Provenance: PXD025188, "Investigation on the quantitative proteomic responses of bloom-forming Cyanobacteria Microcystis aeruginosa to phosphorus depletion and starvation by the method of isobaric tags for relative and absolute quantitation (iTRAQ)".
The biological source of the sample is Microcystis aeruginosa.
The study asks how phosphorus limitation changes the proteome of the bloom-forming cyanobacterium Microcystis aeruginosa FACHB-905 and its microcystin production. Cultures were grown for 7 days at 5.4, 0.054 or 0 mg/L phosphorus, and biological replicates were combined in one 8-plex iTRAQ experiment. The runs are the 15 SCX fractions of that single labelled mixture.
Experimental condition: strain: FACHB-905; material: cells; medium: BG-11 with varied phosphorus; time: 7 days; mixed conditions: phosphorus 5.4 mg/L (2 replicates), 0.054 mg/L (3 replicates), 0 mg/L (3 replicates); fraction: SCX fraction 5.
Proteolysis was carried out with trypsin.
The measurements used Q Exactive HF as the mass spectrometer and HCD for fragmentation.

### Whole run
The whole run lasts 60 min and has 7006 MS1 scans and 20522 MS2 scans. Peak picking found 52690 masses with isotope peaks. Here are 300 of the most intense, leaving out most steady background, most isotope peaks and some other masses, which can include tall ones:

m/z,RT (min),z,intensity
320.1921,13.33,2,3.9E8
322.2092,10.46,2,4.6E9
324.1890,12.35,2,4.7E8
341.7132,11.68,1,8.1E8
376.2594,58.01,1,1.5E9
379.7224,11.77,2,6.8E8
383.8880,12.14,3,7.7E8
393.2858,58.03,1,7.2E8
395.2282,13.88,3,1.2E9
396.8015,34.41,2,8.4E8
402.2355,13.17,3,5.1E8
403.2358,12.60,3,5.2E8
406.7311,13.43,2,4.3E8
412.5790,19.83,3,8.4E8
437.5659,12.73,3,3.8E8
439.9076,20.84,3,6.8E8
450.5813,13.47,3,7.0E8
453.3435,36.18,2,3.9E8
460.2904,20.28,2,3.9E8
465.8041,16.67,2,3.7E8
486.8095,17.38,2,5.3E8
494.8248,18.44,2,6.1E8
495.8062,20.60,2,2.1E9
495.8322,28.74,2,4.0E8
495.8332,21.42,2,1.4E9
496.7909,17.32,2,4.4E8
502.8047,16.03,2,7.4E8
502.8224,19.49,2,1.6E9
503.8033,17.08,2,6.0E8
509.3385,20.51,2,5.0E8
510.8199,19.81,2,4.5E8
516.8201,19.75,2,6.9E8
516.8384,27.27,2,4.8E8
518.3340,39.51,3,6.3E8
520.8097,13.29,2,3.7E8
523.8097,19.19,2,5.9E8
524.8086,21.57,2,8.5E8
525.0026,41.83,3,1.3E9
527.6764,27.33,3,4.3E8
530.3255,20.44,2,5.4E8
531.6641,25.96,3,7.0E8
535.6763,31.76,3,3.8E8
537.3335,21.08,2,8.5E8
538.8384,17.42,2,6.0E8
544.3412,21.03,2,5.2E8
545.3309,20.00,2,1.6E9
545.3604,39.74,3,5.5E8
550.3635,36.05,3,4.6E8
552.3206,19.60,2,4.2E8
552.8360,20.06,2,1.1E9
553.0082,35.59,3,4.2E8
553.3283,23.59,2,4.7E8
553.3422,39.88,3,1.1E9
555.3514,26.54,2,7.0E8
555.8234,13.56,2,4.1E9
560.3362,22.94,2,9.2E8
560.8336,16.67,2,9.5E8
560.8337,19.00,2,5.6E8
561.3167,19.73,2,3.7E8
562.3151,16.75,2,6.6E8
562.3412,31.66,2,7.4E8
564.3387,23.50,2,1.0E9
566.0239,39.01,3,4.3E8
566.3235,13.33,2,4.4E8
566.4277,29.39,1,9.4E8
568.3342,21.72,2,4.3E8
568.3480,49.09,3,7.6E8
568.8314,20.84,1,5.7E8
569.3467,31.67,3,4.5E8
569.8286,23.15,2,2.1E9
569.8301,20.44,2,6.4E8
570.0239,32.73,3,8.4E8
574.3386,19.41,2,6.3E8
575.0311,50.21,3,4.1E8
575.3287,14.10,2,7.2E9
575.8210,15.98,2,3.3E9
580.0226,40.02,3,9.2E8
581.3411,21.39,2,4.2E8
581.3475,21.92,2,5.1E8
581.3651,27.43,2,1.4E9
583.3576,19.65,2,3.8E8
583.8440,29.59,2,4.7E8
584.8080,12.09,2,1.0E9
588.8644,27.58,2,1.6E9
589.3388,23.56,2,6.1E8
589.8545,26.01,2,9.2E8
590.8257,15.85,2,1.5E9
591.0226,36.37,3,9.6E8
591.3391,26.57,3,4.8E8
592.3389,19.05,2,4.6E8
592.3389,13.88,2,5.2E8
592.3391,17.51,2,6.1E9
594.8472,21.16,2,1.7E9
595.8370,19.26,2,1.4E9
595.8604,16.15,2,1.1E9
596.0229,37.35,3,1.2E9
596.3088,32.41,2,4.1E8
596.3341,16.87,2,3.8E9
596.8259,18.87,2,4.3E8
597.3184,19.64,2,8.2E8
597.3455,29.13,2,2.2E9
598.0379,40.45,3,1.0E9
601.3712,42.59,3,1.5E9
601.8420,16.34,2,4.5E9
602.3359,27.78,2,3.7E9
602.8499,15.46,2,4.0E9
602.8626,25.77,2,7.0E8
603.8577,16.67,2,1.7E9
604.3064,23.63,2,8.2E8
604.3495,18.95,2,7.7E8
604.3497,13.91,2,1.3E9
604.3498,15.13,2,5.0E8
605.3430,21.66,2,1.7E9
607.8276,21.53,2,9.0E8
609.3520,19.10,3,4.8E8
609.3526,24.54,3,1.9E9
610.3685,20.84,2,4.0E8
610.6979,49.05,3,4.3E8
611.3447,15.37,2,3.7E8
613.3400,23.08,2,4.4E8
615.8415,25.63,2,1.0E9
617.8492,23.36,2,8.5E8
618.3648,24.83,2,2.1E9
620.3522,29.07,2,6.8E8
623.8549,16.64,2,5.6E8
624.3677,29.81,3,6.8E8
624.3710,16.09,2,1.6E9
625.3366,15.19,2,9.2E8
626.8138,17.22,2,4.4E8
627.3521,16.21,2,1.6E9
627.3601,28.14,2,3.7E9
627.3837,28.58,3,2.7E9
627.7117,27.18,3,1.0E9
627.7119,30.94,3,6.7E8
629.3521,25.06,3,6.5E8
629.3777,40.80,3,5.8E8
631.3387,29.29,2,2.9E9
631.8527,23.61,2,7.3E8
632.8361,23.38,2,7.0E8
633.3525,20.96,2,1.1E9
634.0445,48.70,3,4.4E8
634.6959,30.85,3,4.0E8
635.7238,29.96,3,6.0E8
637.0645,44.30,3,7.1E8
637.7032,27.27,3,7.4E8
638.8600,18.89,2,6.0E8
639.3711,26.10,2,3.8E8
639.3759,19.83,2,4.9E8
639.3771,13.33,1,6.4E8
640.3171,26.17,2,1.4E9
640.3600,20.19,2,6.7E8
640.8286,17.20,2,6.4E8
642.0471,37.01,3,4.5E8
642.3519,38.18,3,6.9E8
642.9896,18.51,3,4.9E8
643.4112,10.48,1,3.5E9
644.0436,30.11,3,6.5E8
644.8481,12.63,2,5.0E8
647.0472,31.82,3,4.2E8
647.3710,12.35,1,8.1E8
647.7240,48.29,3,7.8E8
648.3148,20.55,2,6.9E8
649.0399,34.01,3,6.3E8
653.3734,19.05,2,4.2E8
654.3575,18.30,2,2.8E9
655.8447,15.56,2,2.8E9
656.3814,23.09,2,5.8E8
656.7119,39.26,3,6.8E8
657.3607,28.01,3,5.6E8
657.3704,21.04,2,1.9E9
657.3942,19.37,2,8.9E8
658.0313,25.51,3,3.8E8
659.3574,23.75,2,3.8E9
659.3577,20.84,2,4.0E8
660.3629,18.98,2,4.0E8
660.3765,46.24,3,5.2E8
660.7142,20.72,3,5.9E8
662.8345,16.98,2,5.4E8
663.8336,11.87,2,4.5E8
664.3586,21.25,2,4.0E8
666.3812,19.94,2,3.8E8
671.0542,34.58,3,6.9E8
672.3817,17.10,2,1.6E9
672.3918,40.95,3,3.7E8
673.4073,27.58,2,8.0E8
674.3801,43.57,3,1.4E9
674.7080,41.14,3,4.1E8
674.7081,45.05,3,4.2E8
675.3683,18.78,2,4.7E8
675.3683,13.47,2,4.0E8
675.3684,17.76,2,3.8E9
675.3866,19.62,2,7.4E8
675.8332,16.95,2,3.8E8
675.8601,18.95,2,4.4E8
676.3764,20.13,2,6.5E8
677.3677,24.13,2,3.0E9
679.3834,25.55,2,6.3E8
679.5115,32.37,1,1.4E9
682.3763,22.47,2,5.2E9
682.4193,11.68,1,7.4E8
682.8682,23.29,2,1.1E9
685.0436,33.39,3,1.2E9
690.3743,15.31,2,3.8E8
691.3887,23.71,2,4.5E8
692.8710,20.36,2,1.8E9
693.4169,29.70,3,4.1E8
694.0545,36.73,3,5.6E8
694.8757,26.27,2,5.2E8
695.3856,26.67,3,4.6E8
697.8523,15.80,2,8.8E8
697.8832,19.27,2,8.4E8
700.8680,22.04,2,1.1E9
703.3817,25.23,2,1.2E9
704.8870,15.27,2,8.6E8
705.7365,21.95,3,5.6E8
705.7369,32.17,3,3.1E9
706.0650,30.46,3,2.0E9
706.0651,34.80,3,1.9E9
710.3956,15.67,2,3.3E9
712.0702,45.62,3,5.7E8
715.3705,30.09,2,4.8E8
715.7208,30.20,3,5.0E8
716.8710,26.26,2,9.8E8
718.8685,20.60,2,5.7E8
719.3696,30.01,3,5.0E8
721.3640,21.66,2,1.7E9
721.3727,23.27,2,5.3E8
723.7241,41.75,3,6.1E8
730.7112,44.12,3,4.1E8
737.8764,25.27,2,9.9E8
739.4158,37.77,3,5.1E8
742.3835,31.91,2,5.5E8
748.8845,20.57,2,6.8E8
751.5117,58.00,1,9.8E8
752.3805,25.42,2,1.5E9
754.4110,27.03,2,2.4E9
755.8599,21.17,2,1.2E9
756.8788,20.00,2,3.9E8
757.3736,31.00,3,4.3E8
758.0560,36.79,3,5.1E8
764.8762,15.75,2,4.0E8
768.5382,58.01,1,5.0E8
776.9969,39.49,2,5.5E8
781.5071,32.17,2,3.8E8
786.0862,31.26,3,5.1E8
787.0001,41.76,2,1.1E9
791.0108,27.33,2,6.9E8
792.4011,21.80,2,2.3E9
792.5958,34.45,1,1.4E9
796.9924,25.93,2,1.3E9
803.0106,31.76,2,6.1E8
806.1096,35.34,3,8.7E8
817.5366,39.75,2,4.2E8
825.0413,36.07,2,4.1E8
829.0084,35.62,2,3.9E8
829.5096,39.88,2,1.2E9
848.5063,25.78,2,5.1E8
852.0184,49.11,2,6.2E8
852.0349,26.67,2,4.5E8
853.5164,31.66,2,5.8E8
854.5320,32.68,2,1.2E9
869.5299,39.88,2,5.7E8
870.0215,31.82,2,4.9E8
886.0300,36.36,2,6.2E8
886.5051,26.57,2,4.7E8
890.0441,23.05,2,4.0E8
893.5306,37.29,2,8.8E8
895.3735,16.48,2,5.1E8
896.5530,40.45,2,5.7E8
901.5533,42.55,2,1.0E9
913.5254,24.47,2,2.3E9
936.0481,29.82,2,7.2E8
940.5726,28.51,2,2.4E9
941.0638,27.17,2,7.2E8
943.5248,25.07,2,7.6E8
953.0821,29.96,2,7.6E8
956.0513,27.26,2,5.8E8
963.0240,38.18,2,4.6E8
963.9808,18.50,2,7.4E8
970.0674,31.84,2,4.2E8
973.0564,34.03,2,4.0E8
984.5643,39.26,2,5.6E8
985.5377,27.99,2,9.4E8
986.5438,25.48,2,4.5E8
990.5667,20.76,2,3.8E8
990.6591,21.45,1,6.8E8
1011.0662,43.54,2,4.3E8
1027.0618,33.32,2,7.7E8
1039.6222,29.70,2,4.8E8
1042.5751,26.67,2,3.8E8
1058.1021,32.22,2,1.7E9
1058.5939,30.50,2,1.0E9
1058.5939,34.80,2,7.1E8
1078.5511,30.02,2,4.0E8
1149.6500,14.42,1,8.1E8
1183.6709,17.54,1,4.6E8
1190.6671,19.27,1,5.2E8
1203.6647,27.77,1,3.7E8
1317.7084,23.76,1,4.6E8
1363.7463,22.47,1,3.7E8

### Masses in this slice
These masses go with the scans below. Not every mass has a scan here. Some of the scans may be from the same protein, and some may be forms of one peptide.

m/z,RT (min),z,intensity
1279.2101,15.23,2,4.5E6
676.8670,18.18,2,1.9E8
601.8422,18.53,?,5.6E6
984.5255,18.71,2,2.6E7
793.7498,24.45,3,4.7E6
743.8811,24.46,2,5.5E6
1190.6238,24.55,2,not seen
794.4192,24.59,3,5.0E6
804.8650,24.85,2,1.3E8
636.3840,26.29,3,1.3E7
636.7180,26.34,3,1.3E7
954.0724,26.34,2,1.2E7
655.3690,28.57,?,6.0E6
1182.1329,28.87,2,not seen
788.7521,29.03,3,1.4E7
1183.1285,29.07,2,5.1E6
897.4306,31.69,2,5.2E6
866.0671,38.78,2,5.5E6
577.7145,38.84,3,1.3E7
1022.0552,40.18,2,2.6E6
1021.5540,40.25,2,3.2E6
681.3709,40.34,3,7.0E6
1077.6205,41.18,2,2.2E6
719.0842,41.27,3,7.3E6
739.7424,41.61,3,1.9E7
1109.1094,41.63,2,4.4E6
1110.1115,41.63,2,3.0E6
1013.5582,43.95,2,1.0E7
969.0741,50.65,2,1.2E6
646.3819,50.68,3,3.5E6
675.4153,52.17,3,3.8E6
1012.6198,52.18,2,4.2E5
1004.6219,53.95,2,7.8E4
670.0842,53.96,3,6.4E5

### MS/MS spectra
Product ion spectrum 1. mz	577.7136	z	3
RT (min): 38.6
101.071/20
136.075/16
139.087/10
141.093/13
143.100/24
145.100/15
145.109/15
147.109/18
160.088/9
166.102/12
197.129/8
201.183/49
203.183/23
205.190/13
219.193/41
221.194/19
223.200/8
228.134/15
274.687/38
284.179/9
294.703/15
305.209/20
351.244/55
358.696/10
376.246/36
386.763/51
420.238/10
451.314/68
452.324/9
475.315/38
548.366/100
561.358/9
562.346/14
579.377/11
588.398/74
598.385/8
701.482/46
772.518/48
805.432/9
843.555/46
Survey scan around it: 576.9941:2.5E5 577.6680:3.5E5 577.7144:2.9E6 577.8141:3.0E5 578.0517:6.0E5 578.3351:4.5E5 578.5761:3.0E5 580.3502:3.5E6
Top candidate: [+304.2054]-AVLLAAVQLPK[+304.2054]
Confidence: confident
Could also be: none found
Protein: proton-translocating NAD(P)(+) transhydrogenase (MAE_61960, B0JKG4)
Matched peaks:
- 101.07: Q immonium
- 228.13: int(VQ)
- 274.69: y2 2+
- 305.21: tag ion
- 376.25: b1
- 451.31: y1
- 475.32: b2
- 548.37: y2
- 588.40: b3
- 701.48: b4
- 772.52: b5
- 843.56: b6

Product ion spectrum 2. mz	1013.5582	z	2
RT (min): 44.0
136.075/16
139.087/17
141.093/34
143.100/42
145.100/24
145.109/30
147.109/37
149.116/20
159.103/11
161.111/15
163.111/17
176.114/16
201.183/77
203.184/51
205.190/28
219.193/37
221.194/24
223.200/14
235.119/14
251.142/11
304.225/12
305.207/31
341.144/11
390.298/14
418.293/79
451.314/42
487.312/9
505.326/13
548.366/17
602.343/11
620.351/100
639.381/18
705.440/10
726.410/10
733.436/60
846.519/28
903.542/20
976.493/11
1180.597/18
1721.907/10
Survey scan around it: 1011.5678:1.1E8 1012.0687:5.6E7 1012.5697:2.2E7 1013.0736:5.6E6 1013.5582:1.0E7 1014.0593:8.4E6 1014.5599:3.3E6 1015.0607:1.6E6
Top candidate: [+304.2054]-LSDLIGFSYSGMK[+304.2054]
Confidence: confident
Could also be: none found
Protein: Glycoside hydrolase family 57 (MAE_60760, B0JK44)
Matched peaks:
- 136.08: Y immonium
- 390.30: a1
- 418.29: b1
- 451.31: y1
- 487.31: b2-H2O
- 505.33: b2
- 602.34: b3-H2O
- 620.35: b3
- 639.38: y3
- 705.44: a4
- 726.41: y4
- 733.44: b4
- 846.52: b5
- 903.54: b6
- 976.49: y6
- 1180.60: y8

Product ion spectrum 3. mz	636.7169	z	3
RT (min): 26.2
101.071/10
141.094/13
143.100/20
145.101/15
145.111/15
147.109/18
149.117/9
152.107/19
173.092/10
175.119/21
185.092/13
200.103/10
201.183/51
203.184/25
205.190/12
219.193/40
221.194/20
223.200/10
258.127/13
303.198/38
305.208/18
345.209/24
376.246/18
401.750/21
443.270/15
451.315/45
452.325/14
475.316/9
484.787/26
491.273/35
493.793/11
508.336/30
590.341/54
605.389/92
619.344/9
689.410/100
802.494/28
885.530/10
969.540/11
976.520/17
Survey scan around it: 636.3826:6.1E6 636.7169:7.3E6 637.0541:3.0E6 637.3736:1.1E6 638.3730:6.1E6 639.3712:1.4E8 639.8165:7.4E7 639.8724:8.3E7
Top candidate: [+304.2054]-ADVVITTAQVPGK[+304.2054] as its M+1 isotope
Confidence: probable
Could also be: [+304.2054]-ADVVITTAQ[+0.9840]VPGK[+304.2054] (unlikely)
Protein: proton-translocating NAD(P)(+) transhydrogenase (MAE_61960, B0JKG4)
Matched peaks, assuming the first:
- 101.07: Q immonium
- 173.09: int(TA)
- 200.10: int(AQ)
- 303.20: y3 2+
- 305.21: tag ion
- 376.25: b1
- 451.32: y1
- 491.27: b2
- 493.79: y7-H2O 2+
- 508.34: y2
- 590.34: b3
- 605.39: y3
- 689.41: b4
- 802.49: b5
- 885.53: b6-H2O

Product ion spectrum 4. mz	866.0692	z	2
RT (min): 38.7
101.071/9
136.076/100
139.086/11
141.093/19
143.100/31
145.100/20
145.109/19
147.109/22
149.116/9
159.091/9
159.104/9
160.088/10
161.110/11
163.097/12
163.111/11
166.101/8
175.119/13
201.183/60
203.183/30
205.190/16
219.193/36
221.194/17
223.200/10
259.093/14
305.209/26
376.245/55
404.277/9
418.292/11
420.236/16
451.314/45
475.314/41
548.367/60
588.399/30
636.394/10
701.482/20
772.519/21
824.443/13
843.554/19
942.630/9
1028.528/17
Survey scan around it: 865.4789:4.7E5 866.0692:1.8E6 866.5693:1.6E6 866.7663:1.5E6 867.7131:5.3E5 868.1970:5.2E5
The same neutral mass as scan 1, at another charge and at about the same time. The peaks in common include that scan's b1, b2, b3, b4, b5, b6, y1 and y2.
Top candidate: [+304.2054]-AVLLAAVQLPK[+304.2054]
Confidence: confident
Could also be: none found
Protein: proton-translocating NAD(P)(+) transhydrogenase (MAE_61960, B0JKG4)
Matched peaks:
- 101.07: Q immonium
- 305.21: tag ion
- 376.25: b1
- 451.31: y1
- 475.31: b2
- 548.37: y2
- 588.40: b3
- 701.48: b4
- 772.52: b5
- 843.55: b6
- 942.63: b7

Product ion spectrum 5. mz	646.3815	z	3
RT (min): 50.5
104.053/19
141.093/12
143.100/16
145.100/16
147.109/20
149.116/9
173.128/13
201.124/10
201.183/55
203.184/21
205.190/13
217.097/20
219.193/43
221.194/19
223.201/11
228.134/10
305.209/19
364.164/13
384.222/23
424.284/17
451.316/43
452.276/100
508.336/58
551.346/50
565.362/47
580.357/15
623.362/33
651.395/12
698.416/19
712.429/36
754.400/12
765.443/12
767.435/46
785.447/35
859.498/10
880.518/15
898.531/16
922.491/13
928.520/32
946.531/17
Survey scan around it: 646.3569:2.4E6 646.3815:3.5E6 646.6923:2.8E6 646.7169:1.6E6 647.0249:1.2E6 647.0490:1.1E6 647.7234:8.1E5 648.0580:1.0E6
Top candidate: [+304.2054]-FIFFSILNAEK[+304.2054]
Confidence: confident
Could also be: none found
Protein: Chaperon-like protein for quinone binding in photosystem II (MAE_06730, B0JPI4)
Matched peaks:
- 305.21: tag ion
- 424.28: a1
- 451.32: y1
- 452.28: b1
- 565.36: b2
- 580.36: y2
- 651.40: y3
- 712.43: b3
- 765.44: y4
- 859.50: b4
- 928.52: b5-H2O
- 946.53: b5

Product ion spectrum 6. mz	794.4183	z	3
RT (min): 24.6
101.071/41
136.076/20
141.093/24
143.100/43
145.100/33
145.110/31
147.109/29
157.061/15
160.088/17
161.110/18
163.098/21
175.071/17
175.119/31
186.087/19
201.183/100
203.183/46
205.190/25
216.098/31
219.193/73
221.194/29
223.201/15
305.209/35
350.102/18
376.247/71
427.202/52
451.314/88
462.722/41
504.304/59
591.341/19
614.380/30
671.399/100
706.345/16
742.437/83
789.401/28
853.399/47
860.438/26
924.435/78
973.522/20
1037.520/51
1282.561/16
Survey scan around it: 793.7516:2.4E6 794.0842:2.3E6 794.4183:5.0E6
Top candidate: [+304.2054]-AQSM[+15.9949]DALSSQANLAGYK[+304.2054] as its M+2 isotope
Confidence: probable
Could also be: none found
Protein: proton-translocating NAD(P)(+) transhydrogenase (MAE_61960, B0JKG4)
Matched peaks:
- 101.07: Q immonium
- 136.08: Y immonium
- 157.06: int(SS-H2O)
- 175.07: int(SS)
- 186.09: int(AN)
- 216.10: int(QS)
- 305.21: tag ion
- 350.10: int(SM[+15.9949]D)
- 376.25: b1
- 451.31: y1
- 504.30: b2
- 591.34: b3
- 614.38: y2
- 671.40: y3
- 742.44: y4
- 789.40: b5-CH4SO
- 853.40: b5
- 860.44: b6-CH4SO
- 924.44: b6
- 973.52: b7-CH4SO
- 1037.52: b7

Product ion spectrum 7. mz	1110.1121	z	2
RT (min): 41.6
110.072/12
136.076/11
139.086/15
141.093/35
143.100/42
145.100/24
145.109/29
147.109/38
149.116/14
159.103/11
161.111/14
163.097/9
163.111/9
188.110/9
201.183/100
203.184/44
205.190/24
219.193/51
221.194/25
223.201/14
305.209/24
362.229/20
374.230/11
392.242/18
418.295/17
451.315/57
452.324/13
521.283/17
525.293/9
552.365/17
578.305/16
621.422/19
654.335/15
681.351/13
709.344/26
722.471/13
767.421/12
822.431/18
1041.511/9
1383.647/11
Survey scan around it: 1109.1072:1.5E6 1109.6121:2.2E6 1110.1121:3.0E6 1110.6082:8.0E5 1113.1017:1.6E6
Top candidate: [+304.2054]-SEGMIC[+57.0215]SLAELGLTK[+304.2054] as its M+2 isotope
Confidence: confident
Could also be: none found
Protein: Phenylalanine--tRNA ligase beta subunit (pheT, B0JNE3)
Matched peaks:
- 305.21: tag ion
- 392.24: b1
- 451.32: y1
- 521.28: b2
- 552.37: y2
- 578.31: b3
- 681.35: a4
- 709.34: b4
- 722.47: y4
- 822.43: b5

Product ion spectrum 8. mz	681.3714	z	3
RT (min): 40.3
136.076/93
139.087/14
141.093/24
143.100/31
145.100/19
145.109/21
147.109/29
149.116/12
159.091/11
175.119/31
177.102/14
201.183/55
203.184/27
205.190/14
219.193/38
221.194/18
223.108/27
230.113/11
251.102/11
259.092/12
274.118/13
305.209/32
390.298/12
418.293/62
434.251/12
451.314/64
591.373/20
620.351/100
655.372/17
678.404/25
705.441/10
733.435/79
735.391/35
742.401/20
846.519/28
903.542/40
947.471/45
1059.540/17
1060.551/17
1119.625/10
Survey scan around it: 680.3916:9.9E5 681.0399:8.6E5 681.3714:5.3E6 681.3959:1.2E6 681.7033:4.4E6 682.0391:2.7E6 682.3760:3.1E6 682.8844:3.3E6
Relative to scan 2, the neutral mass is about 15.99 Da heavier. Shared peaks include that scan's b1, b3, b4, b5, b6 and y1. Shifted by that mass: that scan's y3 to 655.37, y4 to 742.40.
Top candidate: [+304.2054]-LSDLIGFSYSGM[+15.9949]K[+304.2054]
Confidence: confident
Could also be: none found
Protein: Glycoside hydrolase family 57 (MAE_60760, B0JK44)
Matched peaks:
- 136.08: Y immonium
- 223.11: int(SY-CO)
- 251.10: int(SY)
- 305.21: tag ion
- 390.30: a1
- 418.29: b1
- 451.31: y1
- 591.37: y3-CH4SO
- 620.35: b3
- 655.37: y3
- 678.40: y4-CH4SO
- 705.44: a4
- 733.44: b4
- 742.40: y4
- 846.52: b5
- 903.54: b6
- 1119.63: b8-H2O

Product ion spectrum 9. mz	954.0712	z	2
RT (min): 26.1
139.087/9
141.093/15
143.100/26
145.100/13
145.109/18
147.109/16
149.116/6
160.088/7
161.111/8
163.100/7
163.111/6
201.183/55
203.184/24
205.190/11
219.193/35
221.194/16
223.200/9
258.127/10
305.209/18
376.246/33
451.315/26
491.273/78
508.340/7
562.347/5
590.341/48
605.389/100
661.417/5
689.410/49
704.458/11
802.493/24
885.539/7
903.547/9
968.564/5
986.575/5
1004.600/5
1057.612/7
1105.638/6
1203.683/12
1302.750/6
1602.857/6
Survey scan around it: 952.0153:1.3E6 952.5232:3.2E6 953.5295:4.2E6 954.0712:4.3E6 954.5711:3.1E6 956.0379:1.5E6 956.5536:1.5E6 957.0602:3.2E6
Top candidate: [+304.2054]-ADVVITTAQVPGK[+304.2054]
Confidence: confident
Could also be: none found
Protein: proton-translocating NAD(P)(+) transhydrogenase (MAE_61960, B0JKG4)
Matched peaks:
- 305.21: tag ion
- 376.25: b1
- 451.32: y1
- 491.27: b2
- 508.34: y2
- 562.35: a3
- 590.34: b3
- 605.39: y3
- 661.42: a4
- 689.41: b4
- 704.46: y4
- 802.49: b5
- 903.55: b6
- 986.58: b7-H2O
- 1057.61: b8-H2O
- 1105.64: y8
- 1203.68: b9
- 1302.75: b10

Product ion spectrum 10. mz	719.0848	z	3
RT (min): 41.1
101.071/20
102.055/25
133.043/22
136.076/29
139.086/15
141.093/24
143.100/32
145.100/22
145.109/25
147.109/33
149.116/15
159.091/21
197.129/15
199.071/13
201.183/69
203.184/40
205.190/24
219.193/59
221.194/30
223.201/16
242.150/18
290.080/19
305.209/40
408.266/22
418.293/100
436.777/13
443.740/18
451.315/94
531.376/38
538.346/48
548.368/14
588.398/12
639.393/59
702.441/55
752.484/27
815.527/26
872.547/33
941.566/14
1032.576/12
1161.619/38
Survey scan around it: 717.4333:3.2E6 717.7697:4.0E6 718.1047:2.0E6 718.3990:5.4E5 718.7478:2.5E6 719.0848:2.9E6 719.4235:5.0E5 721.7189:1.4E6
Top candidate: [+304.2054]-ILGNLGC[+57.0215]ELQLTSK[+304.2054] as its M+1 isotope
Confidence: confident
Could also be: none found
Protein: Phenylalanine--tRNA ligase beta subunit (pheT, B0JNE3)
Matched peaks:
- 101.07: Q immonium
- 102.06: E immonium
- 133.04: C(cam) immonium
- 242.15: int(LQ)
- 290.08: int(C[+57.0215]E)
- 305.21: tag ion
- 418.29: b1
- 451.32: y1
- 531.38: b2
- 538.35: y2
- 588.40: b3
- 639.39: y3
- 702.44: b4
- 752.48: y4
- 815.53: b5
- 872.55: b6
- 1032.58: b7
- 1161.62: b8

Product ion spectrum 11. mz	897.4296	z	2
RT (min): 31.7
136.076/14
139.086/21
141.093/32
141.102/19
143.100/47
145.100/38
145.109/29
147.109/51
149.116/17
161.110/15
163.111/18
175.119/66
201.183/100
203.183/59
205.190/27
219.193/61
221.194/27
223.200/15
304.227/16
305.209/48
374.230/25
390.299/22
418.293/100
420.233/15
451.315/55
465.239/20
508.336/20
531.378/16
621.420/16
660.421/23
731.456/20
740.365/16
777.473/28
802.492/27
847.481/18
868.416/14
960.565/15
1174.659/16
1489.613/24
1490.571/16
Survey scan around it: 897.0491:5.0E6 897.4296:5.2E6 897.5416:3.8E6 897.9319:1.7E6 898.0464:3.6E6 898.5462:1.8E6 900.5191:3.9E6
Top candidate: [+304.2054]-C[+57.0215]FQWTYNISDR
Confidence: probable
Could also be: none found
Protein: Chaperon-like protein for quinone binding in photosystem II (MAE_06730, B0JPI4)
Matched peaks:
- 136.08: Y immonium
- 175.12: y1
- 465.24: b1
- 740.37: b3
- 868.42: y7

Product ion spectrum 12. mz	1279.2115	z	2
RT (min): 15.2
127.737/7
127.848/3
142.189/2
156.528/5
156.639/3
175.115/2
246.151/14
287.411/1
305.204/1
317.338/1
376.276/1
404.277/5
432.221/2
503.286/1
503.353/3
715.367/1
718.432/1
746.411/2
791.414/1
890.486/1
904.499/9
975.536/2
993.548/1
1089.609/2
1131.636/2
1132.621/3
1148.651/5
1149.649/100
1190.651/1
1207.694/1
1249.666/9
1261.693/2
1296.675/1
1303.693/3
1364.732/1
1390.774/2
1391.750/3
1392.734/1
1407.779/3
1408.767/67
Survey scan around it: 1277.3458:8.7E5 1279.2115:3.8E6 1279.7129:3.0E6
Top candidate: unidentified

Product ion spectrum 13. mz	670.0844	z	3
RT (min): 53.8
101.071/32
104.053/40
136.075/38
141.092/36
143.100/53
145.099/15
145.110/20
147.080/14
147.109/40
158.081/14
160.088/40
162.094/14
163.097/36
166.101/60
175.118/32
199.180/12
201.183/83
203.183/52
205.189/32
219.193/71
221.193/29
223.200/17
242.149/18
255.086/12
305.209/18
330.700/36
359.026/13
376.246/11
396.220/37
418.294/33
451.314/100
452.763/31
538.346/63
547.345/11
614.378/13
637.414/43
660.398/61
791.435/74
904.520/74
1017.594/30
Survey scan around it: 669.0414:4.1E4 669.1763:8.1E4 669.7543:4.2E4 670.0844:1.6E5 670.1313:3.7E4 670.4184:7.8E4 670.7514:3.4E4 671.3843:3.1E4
Top candidate: [+304.2054]-NLQMLLQLLVSK[+304.2054]
Confidence: confident
Could also be: none found
Protein: proton-translocating NAD(P)(+) transhydrogenase (MAE_61960, B0JKG4)
Matched peaks:
- 101.07: Q immonium
- 104.05: M immonium
- 305.21: tag ion
- 451.31: y1
- 538.35: y2
- 637.41: y3
- 660.40: b3
- 791.44: b4
- 904.52: b5
- 1017.59: b6

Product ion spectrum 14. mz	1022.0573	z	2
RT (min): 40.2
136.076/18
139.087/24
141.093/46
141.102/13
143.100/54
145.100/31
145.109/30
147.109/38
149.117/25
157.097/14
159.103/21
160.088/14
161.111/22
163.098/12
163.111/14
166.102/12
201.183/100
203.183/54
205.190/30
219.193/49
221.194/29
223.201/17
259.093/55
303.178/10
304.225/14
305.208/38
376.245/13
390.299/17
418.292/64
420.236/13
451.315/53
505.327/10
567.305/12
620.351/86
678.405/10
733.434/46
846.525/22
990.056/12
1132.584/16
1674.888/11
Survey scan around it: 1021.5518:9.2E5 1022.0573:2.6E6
Top candidate: [+304.2054]-LSDLIGFSYSGM[+15.9949]K[+304.2054] as its M+1 isotope
Confidence: confident
Could also be: none found
Protein: Glycoside hydrolase family 57 (MAE_60760, B0JK44)
Matched peaks:
- 136.08: Y immonium
- 305.21: tag ion
- 390.30: a1
- 418.29: b1
- 451.32: y1
- 505.33: b2
- 620.35: b3
- 678.41: y4-CH4SO
- 733.43: b4
- 846.53: b5
- 1132.58: y8-CH4SO

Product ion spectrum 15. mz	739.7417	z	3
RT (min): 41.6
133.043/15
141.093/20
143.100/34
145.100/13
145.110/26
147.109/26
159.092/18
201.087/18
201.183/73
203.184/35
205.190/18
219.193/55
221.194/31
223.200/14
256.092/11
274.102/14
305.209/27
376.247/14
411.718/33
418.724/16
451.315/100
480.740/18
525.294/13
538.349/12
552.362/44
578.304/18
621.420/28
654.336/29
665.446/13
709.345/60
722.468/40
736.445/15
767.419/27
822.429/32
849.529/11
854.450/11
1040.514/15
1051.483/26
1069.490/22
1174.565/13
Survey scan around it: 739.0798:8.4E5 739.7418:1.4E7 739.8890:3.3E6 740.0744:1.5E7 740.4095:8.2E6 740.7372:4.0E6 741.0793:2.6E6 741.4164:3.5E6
Top candidate: [+304.2054]-SEGMIC[+57.0215]SLAELGLTK[+304.2054]
Confidence: confident
Could also be: none found
Protein: Phenylalanine--tRNA ligase beta subunit (pheT, B0JNE3)
Matched peaks:
- 133.04: C(cam) immonium
- 305.21: tag ion
- 451.32: y1
- 552.36: y2
- 578.30: b3
- 665.45: y3
- 709.35: b4
- 722.47: y4
- 822.43: b5
- 1051.48: b7-H2O
- 1069.49: b7

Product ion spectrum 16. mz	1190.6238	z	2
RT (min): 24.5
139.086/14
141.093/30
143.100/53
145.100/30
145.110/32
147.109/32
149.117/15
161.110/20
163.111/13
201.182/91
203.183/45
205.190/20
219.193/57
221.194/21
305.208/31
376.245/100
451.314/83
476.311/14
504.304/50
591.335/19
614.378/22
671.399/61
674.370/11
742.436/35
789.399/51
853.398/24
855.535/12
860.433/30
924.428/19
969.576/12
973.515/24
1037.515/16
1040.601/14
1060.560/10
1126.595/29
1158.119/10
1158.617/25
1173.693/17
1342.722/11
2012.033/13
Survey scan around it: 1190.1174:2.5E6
Top candidate: [+304.2054]-AQSM[+15.9949]DALSSQANLAGYK[+304.2054] as its M+1 isotope
Confidence: confident
Could also be: none found
Protein: proton-translocating NAD(P)(+) transhydrogenase (MAE_61960, B0JKG4)
Matched peaks:
- 305.21: tag ion
- 376.25: b1
- 451.31: y1
- 476.31: a2
- 504.30: b2
- 591.34: b3
- 614.38: y2
- 671.40: y3
- 674.37: b4-CH4SO
- 742.44: y4
- 789.40: b5-CH4SO
- 853.40: b5
- 860.43: b6-CH4SO
- 924.43: b6
- 969.58: y6
- 973.52: b7-CH4SO
- 1037.52: b7
- 1040.60: y7
- 1158.12: precursor-CH4SO 2+
- 1158.62: precursor-CH4SO 2+ M+1
- 1342.72: y10

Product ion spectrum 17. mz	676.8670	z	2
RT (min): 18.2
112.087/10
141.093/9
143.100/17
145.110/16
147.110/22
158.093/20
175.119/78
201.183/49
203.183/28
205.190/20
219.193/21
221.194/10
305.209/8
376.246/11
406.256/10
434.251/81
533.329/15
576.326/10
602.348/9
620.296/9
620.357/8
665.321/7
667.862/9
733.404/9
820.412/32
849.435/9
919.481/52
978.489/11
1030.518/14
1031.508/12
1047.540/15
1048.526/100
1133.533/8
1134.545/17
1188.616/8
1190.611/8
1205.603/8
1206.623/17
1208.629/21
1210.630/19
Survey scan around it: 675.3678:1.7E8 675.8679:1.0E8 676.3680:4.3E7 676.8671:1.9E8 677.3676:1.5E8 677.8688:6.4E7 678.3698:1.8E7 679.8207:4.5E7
Top candidate: [+304.2054]-EVSLSTQER
Confidence: likely
Could also be: none found
Protein: proton-translocating NAD(P)(+) transhydrogenase (MAE_61960, B0JKG4), if the peptide is right
Matched peaks:
- 112.09: R-NH3 immonium
- 158.09: y1-NH3
- 175.12: y1
- 406.26: a1
- 434.25: b1
- 533.33: b2
- 602.35: b3-H2O
- 620.30: y5
- 620.36: b3
- 667.86: precursor-H2O 2+
- 820.41: y7
- 919.48: y8

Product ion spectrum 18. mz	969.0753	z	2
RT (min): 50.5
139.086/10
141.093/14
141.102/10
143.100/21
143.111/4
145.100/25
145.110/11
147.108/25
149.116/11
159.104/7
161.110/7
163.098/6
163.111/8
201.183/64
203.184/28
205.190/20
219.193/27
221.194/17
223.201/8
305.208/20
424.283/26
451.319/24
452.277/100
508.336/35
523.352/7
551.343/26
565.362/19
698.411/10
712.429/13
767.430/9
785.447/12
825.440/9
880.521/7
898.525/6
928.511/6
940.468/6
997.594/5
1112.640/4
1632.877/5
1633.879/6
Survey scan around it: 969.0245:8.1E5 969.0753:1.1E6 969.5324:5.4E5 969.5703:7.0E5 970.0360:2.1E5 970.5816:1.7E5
The same neutral mass as scan 5, in a different charge state and at about the same time. Recurring here: that scan's b1, b2, b3 and y1.
Top candidate: [+304.2054]-FIFFSILNAEK[+304.2054]
Confidence: probable
Could also be: none found
Protein: Chaperon-like protein for quinone binding in photosystem II (MAE_06730, B0JPI4)
Matched peaks:
- 424.28: a1
- 451.32: y1
- 452.28: b1
- 565.36: b2
- 712.43: b3
- 928.51: b5-H2O

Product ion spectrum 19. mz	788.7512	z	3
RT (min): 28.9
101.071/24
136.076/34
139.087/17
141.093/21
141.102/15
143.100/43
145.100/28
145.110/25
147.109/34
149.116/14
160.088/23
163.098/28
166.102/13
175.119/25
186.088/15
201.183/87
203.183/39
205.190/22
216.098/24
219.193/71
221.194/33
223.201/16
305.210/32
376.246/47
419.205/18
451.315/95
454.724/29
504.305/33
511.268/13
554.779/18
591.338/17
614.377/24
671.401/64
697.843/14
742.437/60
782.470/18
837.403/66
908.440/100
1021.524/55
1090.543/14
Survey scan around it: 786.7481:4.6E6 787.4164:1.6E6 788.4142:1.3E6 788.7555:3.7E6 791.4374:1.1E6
Top candidate: [+304.2054]-AQSMDALSSQANLAGYK[+304.2054] as its M+1 isotope
Confidence: probable
Could also be: none found
Protein: proton-translocating NAD(P)(+) transhydrogenase (MAE_61960, B0JKG4)
Matched peaks:
- 101.07: Q immonium
- 136.08: Y immonium
- 186.09: int(AN)
- 216.10: int(QS)
- 305.21: tag ion
- 376.25: b1
- 451.32: y1
- 504.31: b2
- 591.34: b3
- 614.38: y2
- 671.40: y3
- 742.44: y4
- 837.40: b5
- 908.44: b6
- 1021.52: b7
- 1090.54: b8-H2O

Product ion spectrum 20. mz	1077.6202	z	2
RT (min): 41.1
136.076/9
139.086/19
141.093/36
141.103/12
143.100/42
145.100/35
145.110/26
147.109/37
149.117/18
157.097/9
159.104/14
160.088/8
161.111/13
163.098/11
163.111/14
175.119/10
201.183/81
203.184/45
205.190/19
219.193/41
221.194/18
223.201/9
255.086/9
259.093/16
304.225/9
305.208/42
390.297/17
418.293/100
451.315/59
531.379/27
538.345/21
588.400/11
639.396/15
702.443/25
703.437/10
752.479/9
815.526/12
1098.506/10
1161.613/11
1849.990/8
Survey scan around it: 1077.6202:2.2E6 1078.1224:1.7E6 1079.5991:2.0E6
Top candidate: [+304.2054]-ILGNLGC[+57.0215]ELQLTSK[+304.2054]
Confidence: confident
Could also be: none found
Protein: Phenylalanine--tRNA ligase beta subunit (pheT, B0JNE3)
Matched peaks:
- 390.30: a1
- 418.29: b1
- 451.32: y1
- 531.38: b2
- 538.35: y2
- 588.40: b3
- 639.40: y3
- 702.44: b4
- 752.48: y4
- 815.53: b5
- 1161.61: b8

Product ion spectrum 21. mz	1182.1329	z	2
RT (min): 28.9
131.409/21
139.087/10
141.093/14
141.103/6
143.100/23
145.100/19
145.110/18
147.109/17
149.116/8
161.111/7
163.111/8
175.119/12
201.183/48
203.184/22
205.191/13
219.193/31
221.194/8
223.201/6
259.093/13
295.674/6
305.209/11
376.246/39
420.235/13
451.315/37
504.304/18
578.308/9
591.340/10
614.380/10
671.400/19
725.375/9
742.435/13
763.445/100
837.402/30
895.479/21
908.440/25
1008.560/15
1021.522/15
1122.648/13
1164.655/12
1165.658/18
Top candidate: [+304.2054]-AQSMDALSSQANLAGYK[+304.2054]
Confidence: probable
Could also be: none found
Protein: proton-translocating NAD(P)(+) transhydrogenase (MAE_61960, B0JKG4)
Matched peaks:
- 305.21: tag ion
- 376.25: b1
- 451.32: y1
- 504.30: b2
- 591.34: b3
- 614.38: y2
- 671.40: y3
- 742.44: y4
- 837.40: b5
- 908.44: b6
- 1021.52: b7

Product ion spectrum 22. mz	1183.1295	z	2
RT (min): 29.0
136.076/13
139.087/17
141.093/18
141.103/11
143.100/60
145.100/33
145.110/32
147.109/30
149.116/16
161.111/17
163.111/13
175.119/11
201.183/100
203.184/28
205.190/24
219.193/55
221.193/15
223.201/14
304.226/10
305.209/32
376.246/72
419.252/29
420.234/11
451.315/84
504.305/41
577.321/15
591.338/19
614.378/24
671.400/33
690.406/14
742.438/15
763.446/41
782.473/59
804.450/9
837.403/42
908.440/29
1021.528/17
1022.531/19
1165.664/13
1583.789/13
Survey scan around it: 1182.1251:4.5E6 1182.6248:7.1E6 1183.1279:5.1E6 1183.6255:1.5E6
Top candidate: [+304.2054]-AQSMDALSSQANLAGYK[+304.2054] as its M+2 isotope
Confidence: confident
Could also be: none found
Protein: proton-translocating NAD(P)(+) transhydrogenase (MAE_61960, B0JKG4)
Matched peaks:
- 136.08: Y immonium
- 305.21: tag ion
- 376.25: b1
- 451.32: y1
- 504.31: b2
- 591.34: b3
- 614.38: y2
- 671.40: y3
- 742.44: y4
- 837.40: b5
- 908.44: b6
- 1021.53: b7
- 1022.53: b7 M+1

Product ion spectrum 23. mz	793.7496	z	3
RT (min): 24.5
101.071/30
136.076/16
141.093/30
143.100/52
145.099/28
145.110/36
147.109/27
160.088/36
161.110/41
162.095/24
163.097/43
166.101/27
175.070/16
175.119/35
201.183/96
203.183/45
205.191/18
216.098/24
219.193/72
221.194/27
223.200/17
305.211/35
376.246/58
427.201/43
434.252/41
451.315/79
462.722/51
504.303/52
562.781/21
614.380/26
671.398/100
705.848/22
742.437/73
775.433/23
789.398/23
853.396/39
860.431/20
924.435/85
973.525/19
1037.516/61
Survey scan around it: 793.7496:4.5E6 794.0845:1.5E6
Compared with scan 21, this peptide measures about 15.98 Da heavier. Shared peaks include scan 21's b1, b2, y1, y2, y3 and y4. Moved by the same mass: that scan's b5 to 853.40, b6 to 924.44, b7 to 1037.52.
Top candidate: [+304.2054]-AQSM[+15.9949]DALSSQANLAGYK[+304.2054]
Confidence: confident
Could also be: none found
Protein: proton-translocating NAD(P)(+) transhydrogenase (MAE_61960, B0JKG4)
Matched peaks:
- 101.07: Q immonium
- 136.08: Y immonium
- 305.21: tag ion
- 376.25: b1
- 451.32: y1
- 504.30: b2
- 614.38: y2
- 671.40: y3
- 742.44: y4
- 789.40: b5-CH4SO
- 853.40: b5
- 860.43: b6-CH4SO
- 924.44: b6
- 973.53: b7-CH4SO
- 1037.52: b7

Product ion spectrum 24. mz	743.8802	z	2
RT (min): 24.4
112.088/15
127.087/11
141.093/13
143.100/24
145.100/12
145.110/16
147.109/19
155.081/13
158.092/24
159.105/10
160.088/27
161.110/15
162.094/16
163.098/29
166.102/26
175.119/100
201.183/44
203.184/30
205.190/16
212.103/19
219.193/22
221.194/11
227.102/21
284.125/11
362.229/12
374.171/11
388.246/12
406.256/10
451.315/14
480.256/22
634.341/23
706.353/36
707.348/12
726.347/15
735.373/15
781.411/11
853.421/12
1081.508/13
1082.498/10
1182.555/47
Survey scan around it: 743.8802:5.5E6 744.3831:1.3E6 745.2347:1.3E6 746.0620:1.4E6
Top candidate: [+304.2054]-TNNFPEFTGR
Confidence: confident
Could also be: none found
Protein: NADH-dependent glutamate synthase small subunit (gltD, B0JUC4)
Matched peaks:
- 112.09: R-NH3 immonium
- 158.09: y1-NH3
- 175.12: y1
- 374.17: int(FPE)
- 406.26: b1
- 480.26: y4
- 634.34: b3
- 706.35: y6
- 735.37: precursor-NH3 2+
- 781.41: b4
- 853.42: y7
- 1081.51: y9

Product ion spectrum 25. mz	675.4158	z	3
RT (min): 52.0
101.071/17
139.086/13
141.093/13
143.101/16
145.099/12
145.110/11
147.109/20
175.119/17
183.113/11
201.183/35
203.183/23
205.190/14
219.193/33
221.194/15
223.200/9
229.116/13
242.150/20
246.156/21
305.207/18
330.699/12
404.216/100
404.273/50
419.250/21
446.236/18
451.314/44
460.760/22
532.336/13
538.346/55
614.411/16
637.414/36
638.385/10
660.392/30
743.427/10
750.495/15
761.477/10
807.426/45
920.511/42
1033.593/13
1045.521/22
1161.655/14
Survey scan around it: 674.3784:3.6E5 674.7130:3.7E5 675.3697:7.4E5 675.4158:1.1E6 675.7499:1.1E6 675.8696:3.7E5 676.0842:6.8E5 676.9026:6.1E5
Relative to scan 13, the neutral mass is about 15.99 Da heavier. The peaks in common include scan 13's b3, y1, y2 and y3. Shifted by that mass: scan 13's b4 to 807.43, b5 to 920.51, b6 to 1033.59.
Top candidate: [+304.2054]-NLQM[+15.9949]LLQLLVSK[+304.2054]
Confidence: confident
Could also be: none found
Protein: proton-translocating NAD(P)(+) transhydrogenase (MAE_61960, B0JKG4)
Matched peaks:
- 101.07: Q immonium
- 305.21: tag ion
- 419.25: b1
- 451.31: y1
- 532.34: b2
- 538.35: y2
- 637.41: y3
- 660.39: b3
- 743.43: b4-CH4SO
- 750.50: y4
- 807.43: b4
- 920.51: b5
- 1033.59: b6
- 1161.66: b7

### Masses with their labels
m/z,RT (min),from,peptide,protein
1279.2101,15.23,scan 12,unknown,-
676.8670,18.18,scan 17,[+304.2054]-EVSLSTQER (uncertain),"proton-translocating NAD(P)(+) transhydrogenase (B0JKG4), if the peptide is right"
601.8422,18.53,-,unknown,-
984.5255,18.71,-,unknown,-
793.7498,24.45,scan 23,[+304.2054]-AQSM[+15.9949]DALSSQANLAGYK[+304.2054],proton-translocating NAD(P)(+) transhydrogenase (B0JKG4)
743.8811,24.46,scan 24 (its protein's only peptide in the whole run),[+304.2054]-TNNFPEFTGR,gltD (rests on one peptide)
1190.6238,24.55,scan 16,[+304.2054]-AQSM[+15.9949]DALSSQANLAGYK[+304.2054] as its M+1 isotope,proton-translocating NAD(P)(+) transhydrogenase (B0JKG4)
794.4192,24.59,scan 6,[+304.2054]-AQSM[+15.9949]DALSSQANLAGYK[+304.2054] as its M+2 isotope,proton-translocating NAD(P)(+) transhydrogenase (B0JKG4)
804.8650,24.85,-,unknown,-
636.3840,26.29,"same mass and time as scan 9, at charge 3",[+304.2054]-ADVVITTAQVPGK[+304.2054],proton-translocating NAD(P)(+) transhydrogenase (B0JKG4)
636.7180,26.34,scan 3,[+304.2054]-ADVVITTAQVPGK[+304.2054] as its M+1 isotope,proton-translocating NAD(P)(+) transhydrogenase (B0JKG4)
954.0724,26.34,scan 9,[+304.2054]-ADVVITTAQVPGK[+304.2054],proton-translocating NAD(P)(+) transhydrogenase (B0JKG4)
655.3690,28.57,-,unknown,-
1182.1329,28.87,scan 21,[+304.2054]-AQSMDALSSQANLAGYK[+304.2054],proton-translocating NAD(P)(+) transhydrogenase (B0JKG4)
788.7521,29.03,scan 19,[+304.2054]-AQSMDALSSQANLAGYK[+304.2054] as its M+1 isotope,proton-translocating NAD(P)(+) transhydrogenase (B0JKG4)
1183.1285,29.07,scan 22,[+304.2054]-AQSMDALSSQANLAGYK[+304.2054] as its M+2 isotope,proton-translocating NAD(P)(+) transhydrogenase (B0JKG4)
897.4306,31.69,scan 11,[+304.2054]-C[+57.0215]FQWTYNISDR,Chaperon-like protein for quinone binding in photosystem II (B0JPI4)
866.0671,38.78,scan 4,[+304.2054]-AVLLAAVQLPK[+304.2054],proton-translocating NAD(P)(+) transhydrogenase (B0JKG4)
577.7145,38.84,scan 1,[+304.2054]-AVLLAAVQLPK[+304.2054],proton-translocating NAD(P)(+) transhydrogenase (B0JKG4)
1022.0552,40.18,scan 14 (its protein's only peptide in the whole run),[+304.2054]-LSDLIGFSYSGM[+15.9949]K[+304.2054] as its M+1 isotope,Glycoside hydrolase family 57 (B0JK44) (rests on one peptide)
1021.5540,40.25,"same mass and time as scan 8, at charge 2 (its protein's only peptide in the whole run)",[+304.2054]-LSDLIGFSYSGM[+15.9949]K[+304.2054],Glycoside hydrolase family 57 (B0JK44) (rests on one peptide)
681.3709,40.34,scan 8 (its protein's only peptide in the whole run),[+304.2054]-LSDLIGFSYSGM[+15.9949]K[+304.2054],Glycoside hydrolase family 57 (B0JK44) (rests on one peptide)
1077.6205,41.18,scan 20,[+304.2054]-ILGNLGC[+57.0215]ELQLTSK[+304.2054],pheT
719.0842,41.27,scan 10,[+304.2054]-ILGNLGC[+57.0215]ELQLTSK[+304.2054] as its M+1 isotope,pheT
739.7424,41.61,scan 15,[+304.2054]-SEGMIC[+57.0215]SLAELGLTK[+304.2054],pheT
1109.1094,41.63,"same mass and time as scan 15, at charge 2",[+304.2054]-SEGMIC[+57.0215]SLAELGLTK[+304.2054],pheT
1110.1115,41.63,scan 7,[+304.2054]-SEGMIC[+57.0215]SLAELGLTK[+304.2054] as its M+2 isotope,pheT
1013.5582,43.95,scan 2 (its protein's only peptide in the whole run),[+304.2054]-LSDLIGFSYSGMK[+304.2054],Glycoside hydrolase family 57 (B0JK44) (rests on one peptide)
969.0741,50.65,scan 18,[+304.2054]-FIFFSILNAEK[+304.2054],Chaperon-like protein for quinone binding in photosystem II (B0JPI4)
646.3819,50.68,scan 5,[+304.2054]-FIFFSILNAEK[+304.2054],Chaperon-like protein for quinone binding in photosystem II (B0JPI4)
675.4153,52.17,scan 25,[+304.2054]-NLQM[+15.9949]LLQLLVSK[+304.2054],proton-translocating NAD(P)(+) transhydrogenase (B0JKG4)
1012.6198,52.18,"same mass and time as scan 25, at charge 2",[+304.2054]-NLQM[+15.9949]LLQLLVSK[+304.2054],proton-translocating NAD(P)(+) transhydrogenase (B0JKG4)
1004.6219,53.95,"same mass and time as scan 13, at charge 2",[+304.2054]-NLQMLLQLLVSK[+304.2054],proton-translocating NAD(P)(+) transhydrogenase (B0JKG4)
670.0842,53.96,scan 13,[+304.2054]-NLQMLLQLLVSK[+304.2054],proton-translocating NAD(P)(+) transhydrogenase (B0JKG4)

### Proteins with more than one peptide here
- Scans 1, 3, 4, 6, 9, 13, 16, 19, 21, 22, 23 and 25: 4 peptides of proton-translocating NAD(P)(+) transhydrogenase (MAE_61960, B0JKG4). These scans cover residues 126-153, 251-263 and 331-342 of its 382 residues. Scan 17 may belong here too.
- Scans 5, 11 and 18: 2 peptides of Chaperon-like protein for quinone binding in photosystem II (MAE_06730, B0JPI4). These scans cover residues 105-115 and 244-254 of its 325 residues.
- Scans 7, 10, 15 and 20: 2 peptides of Phenylalanine--tRNA ligase beta subunit (pheT, B0JNE3). These scans cover residues 116-130 and 445-458 of its 811 residues.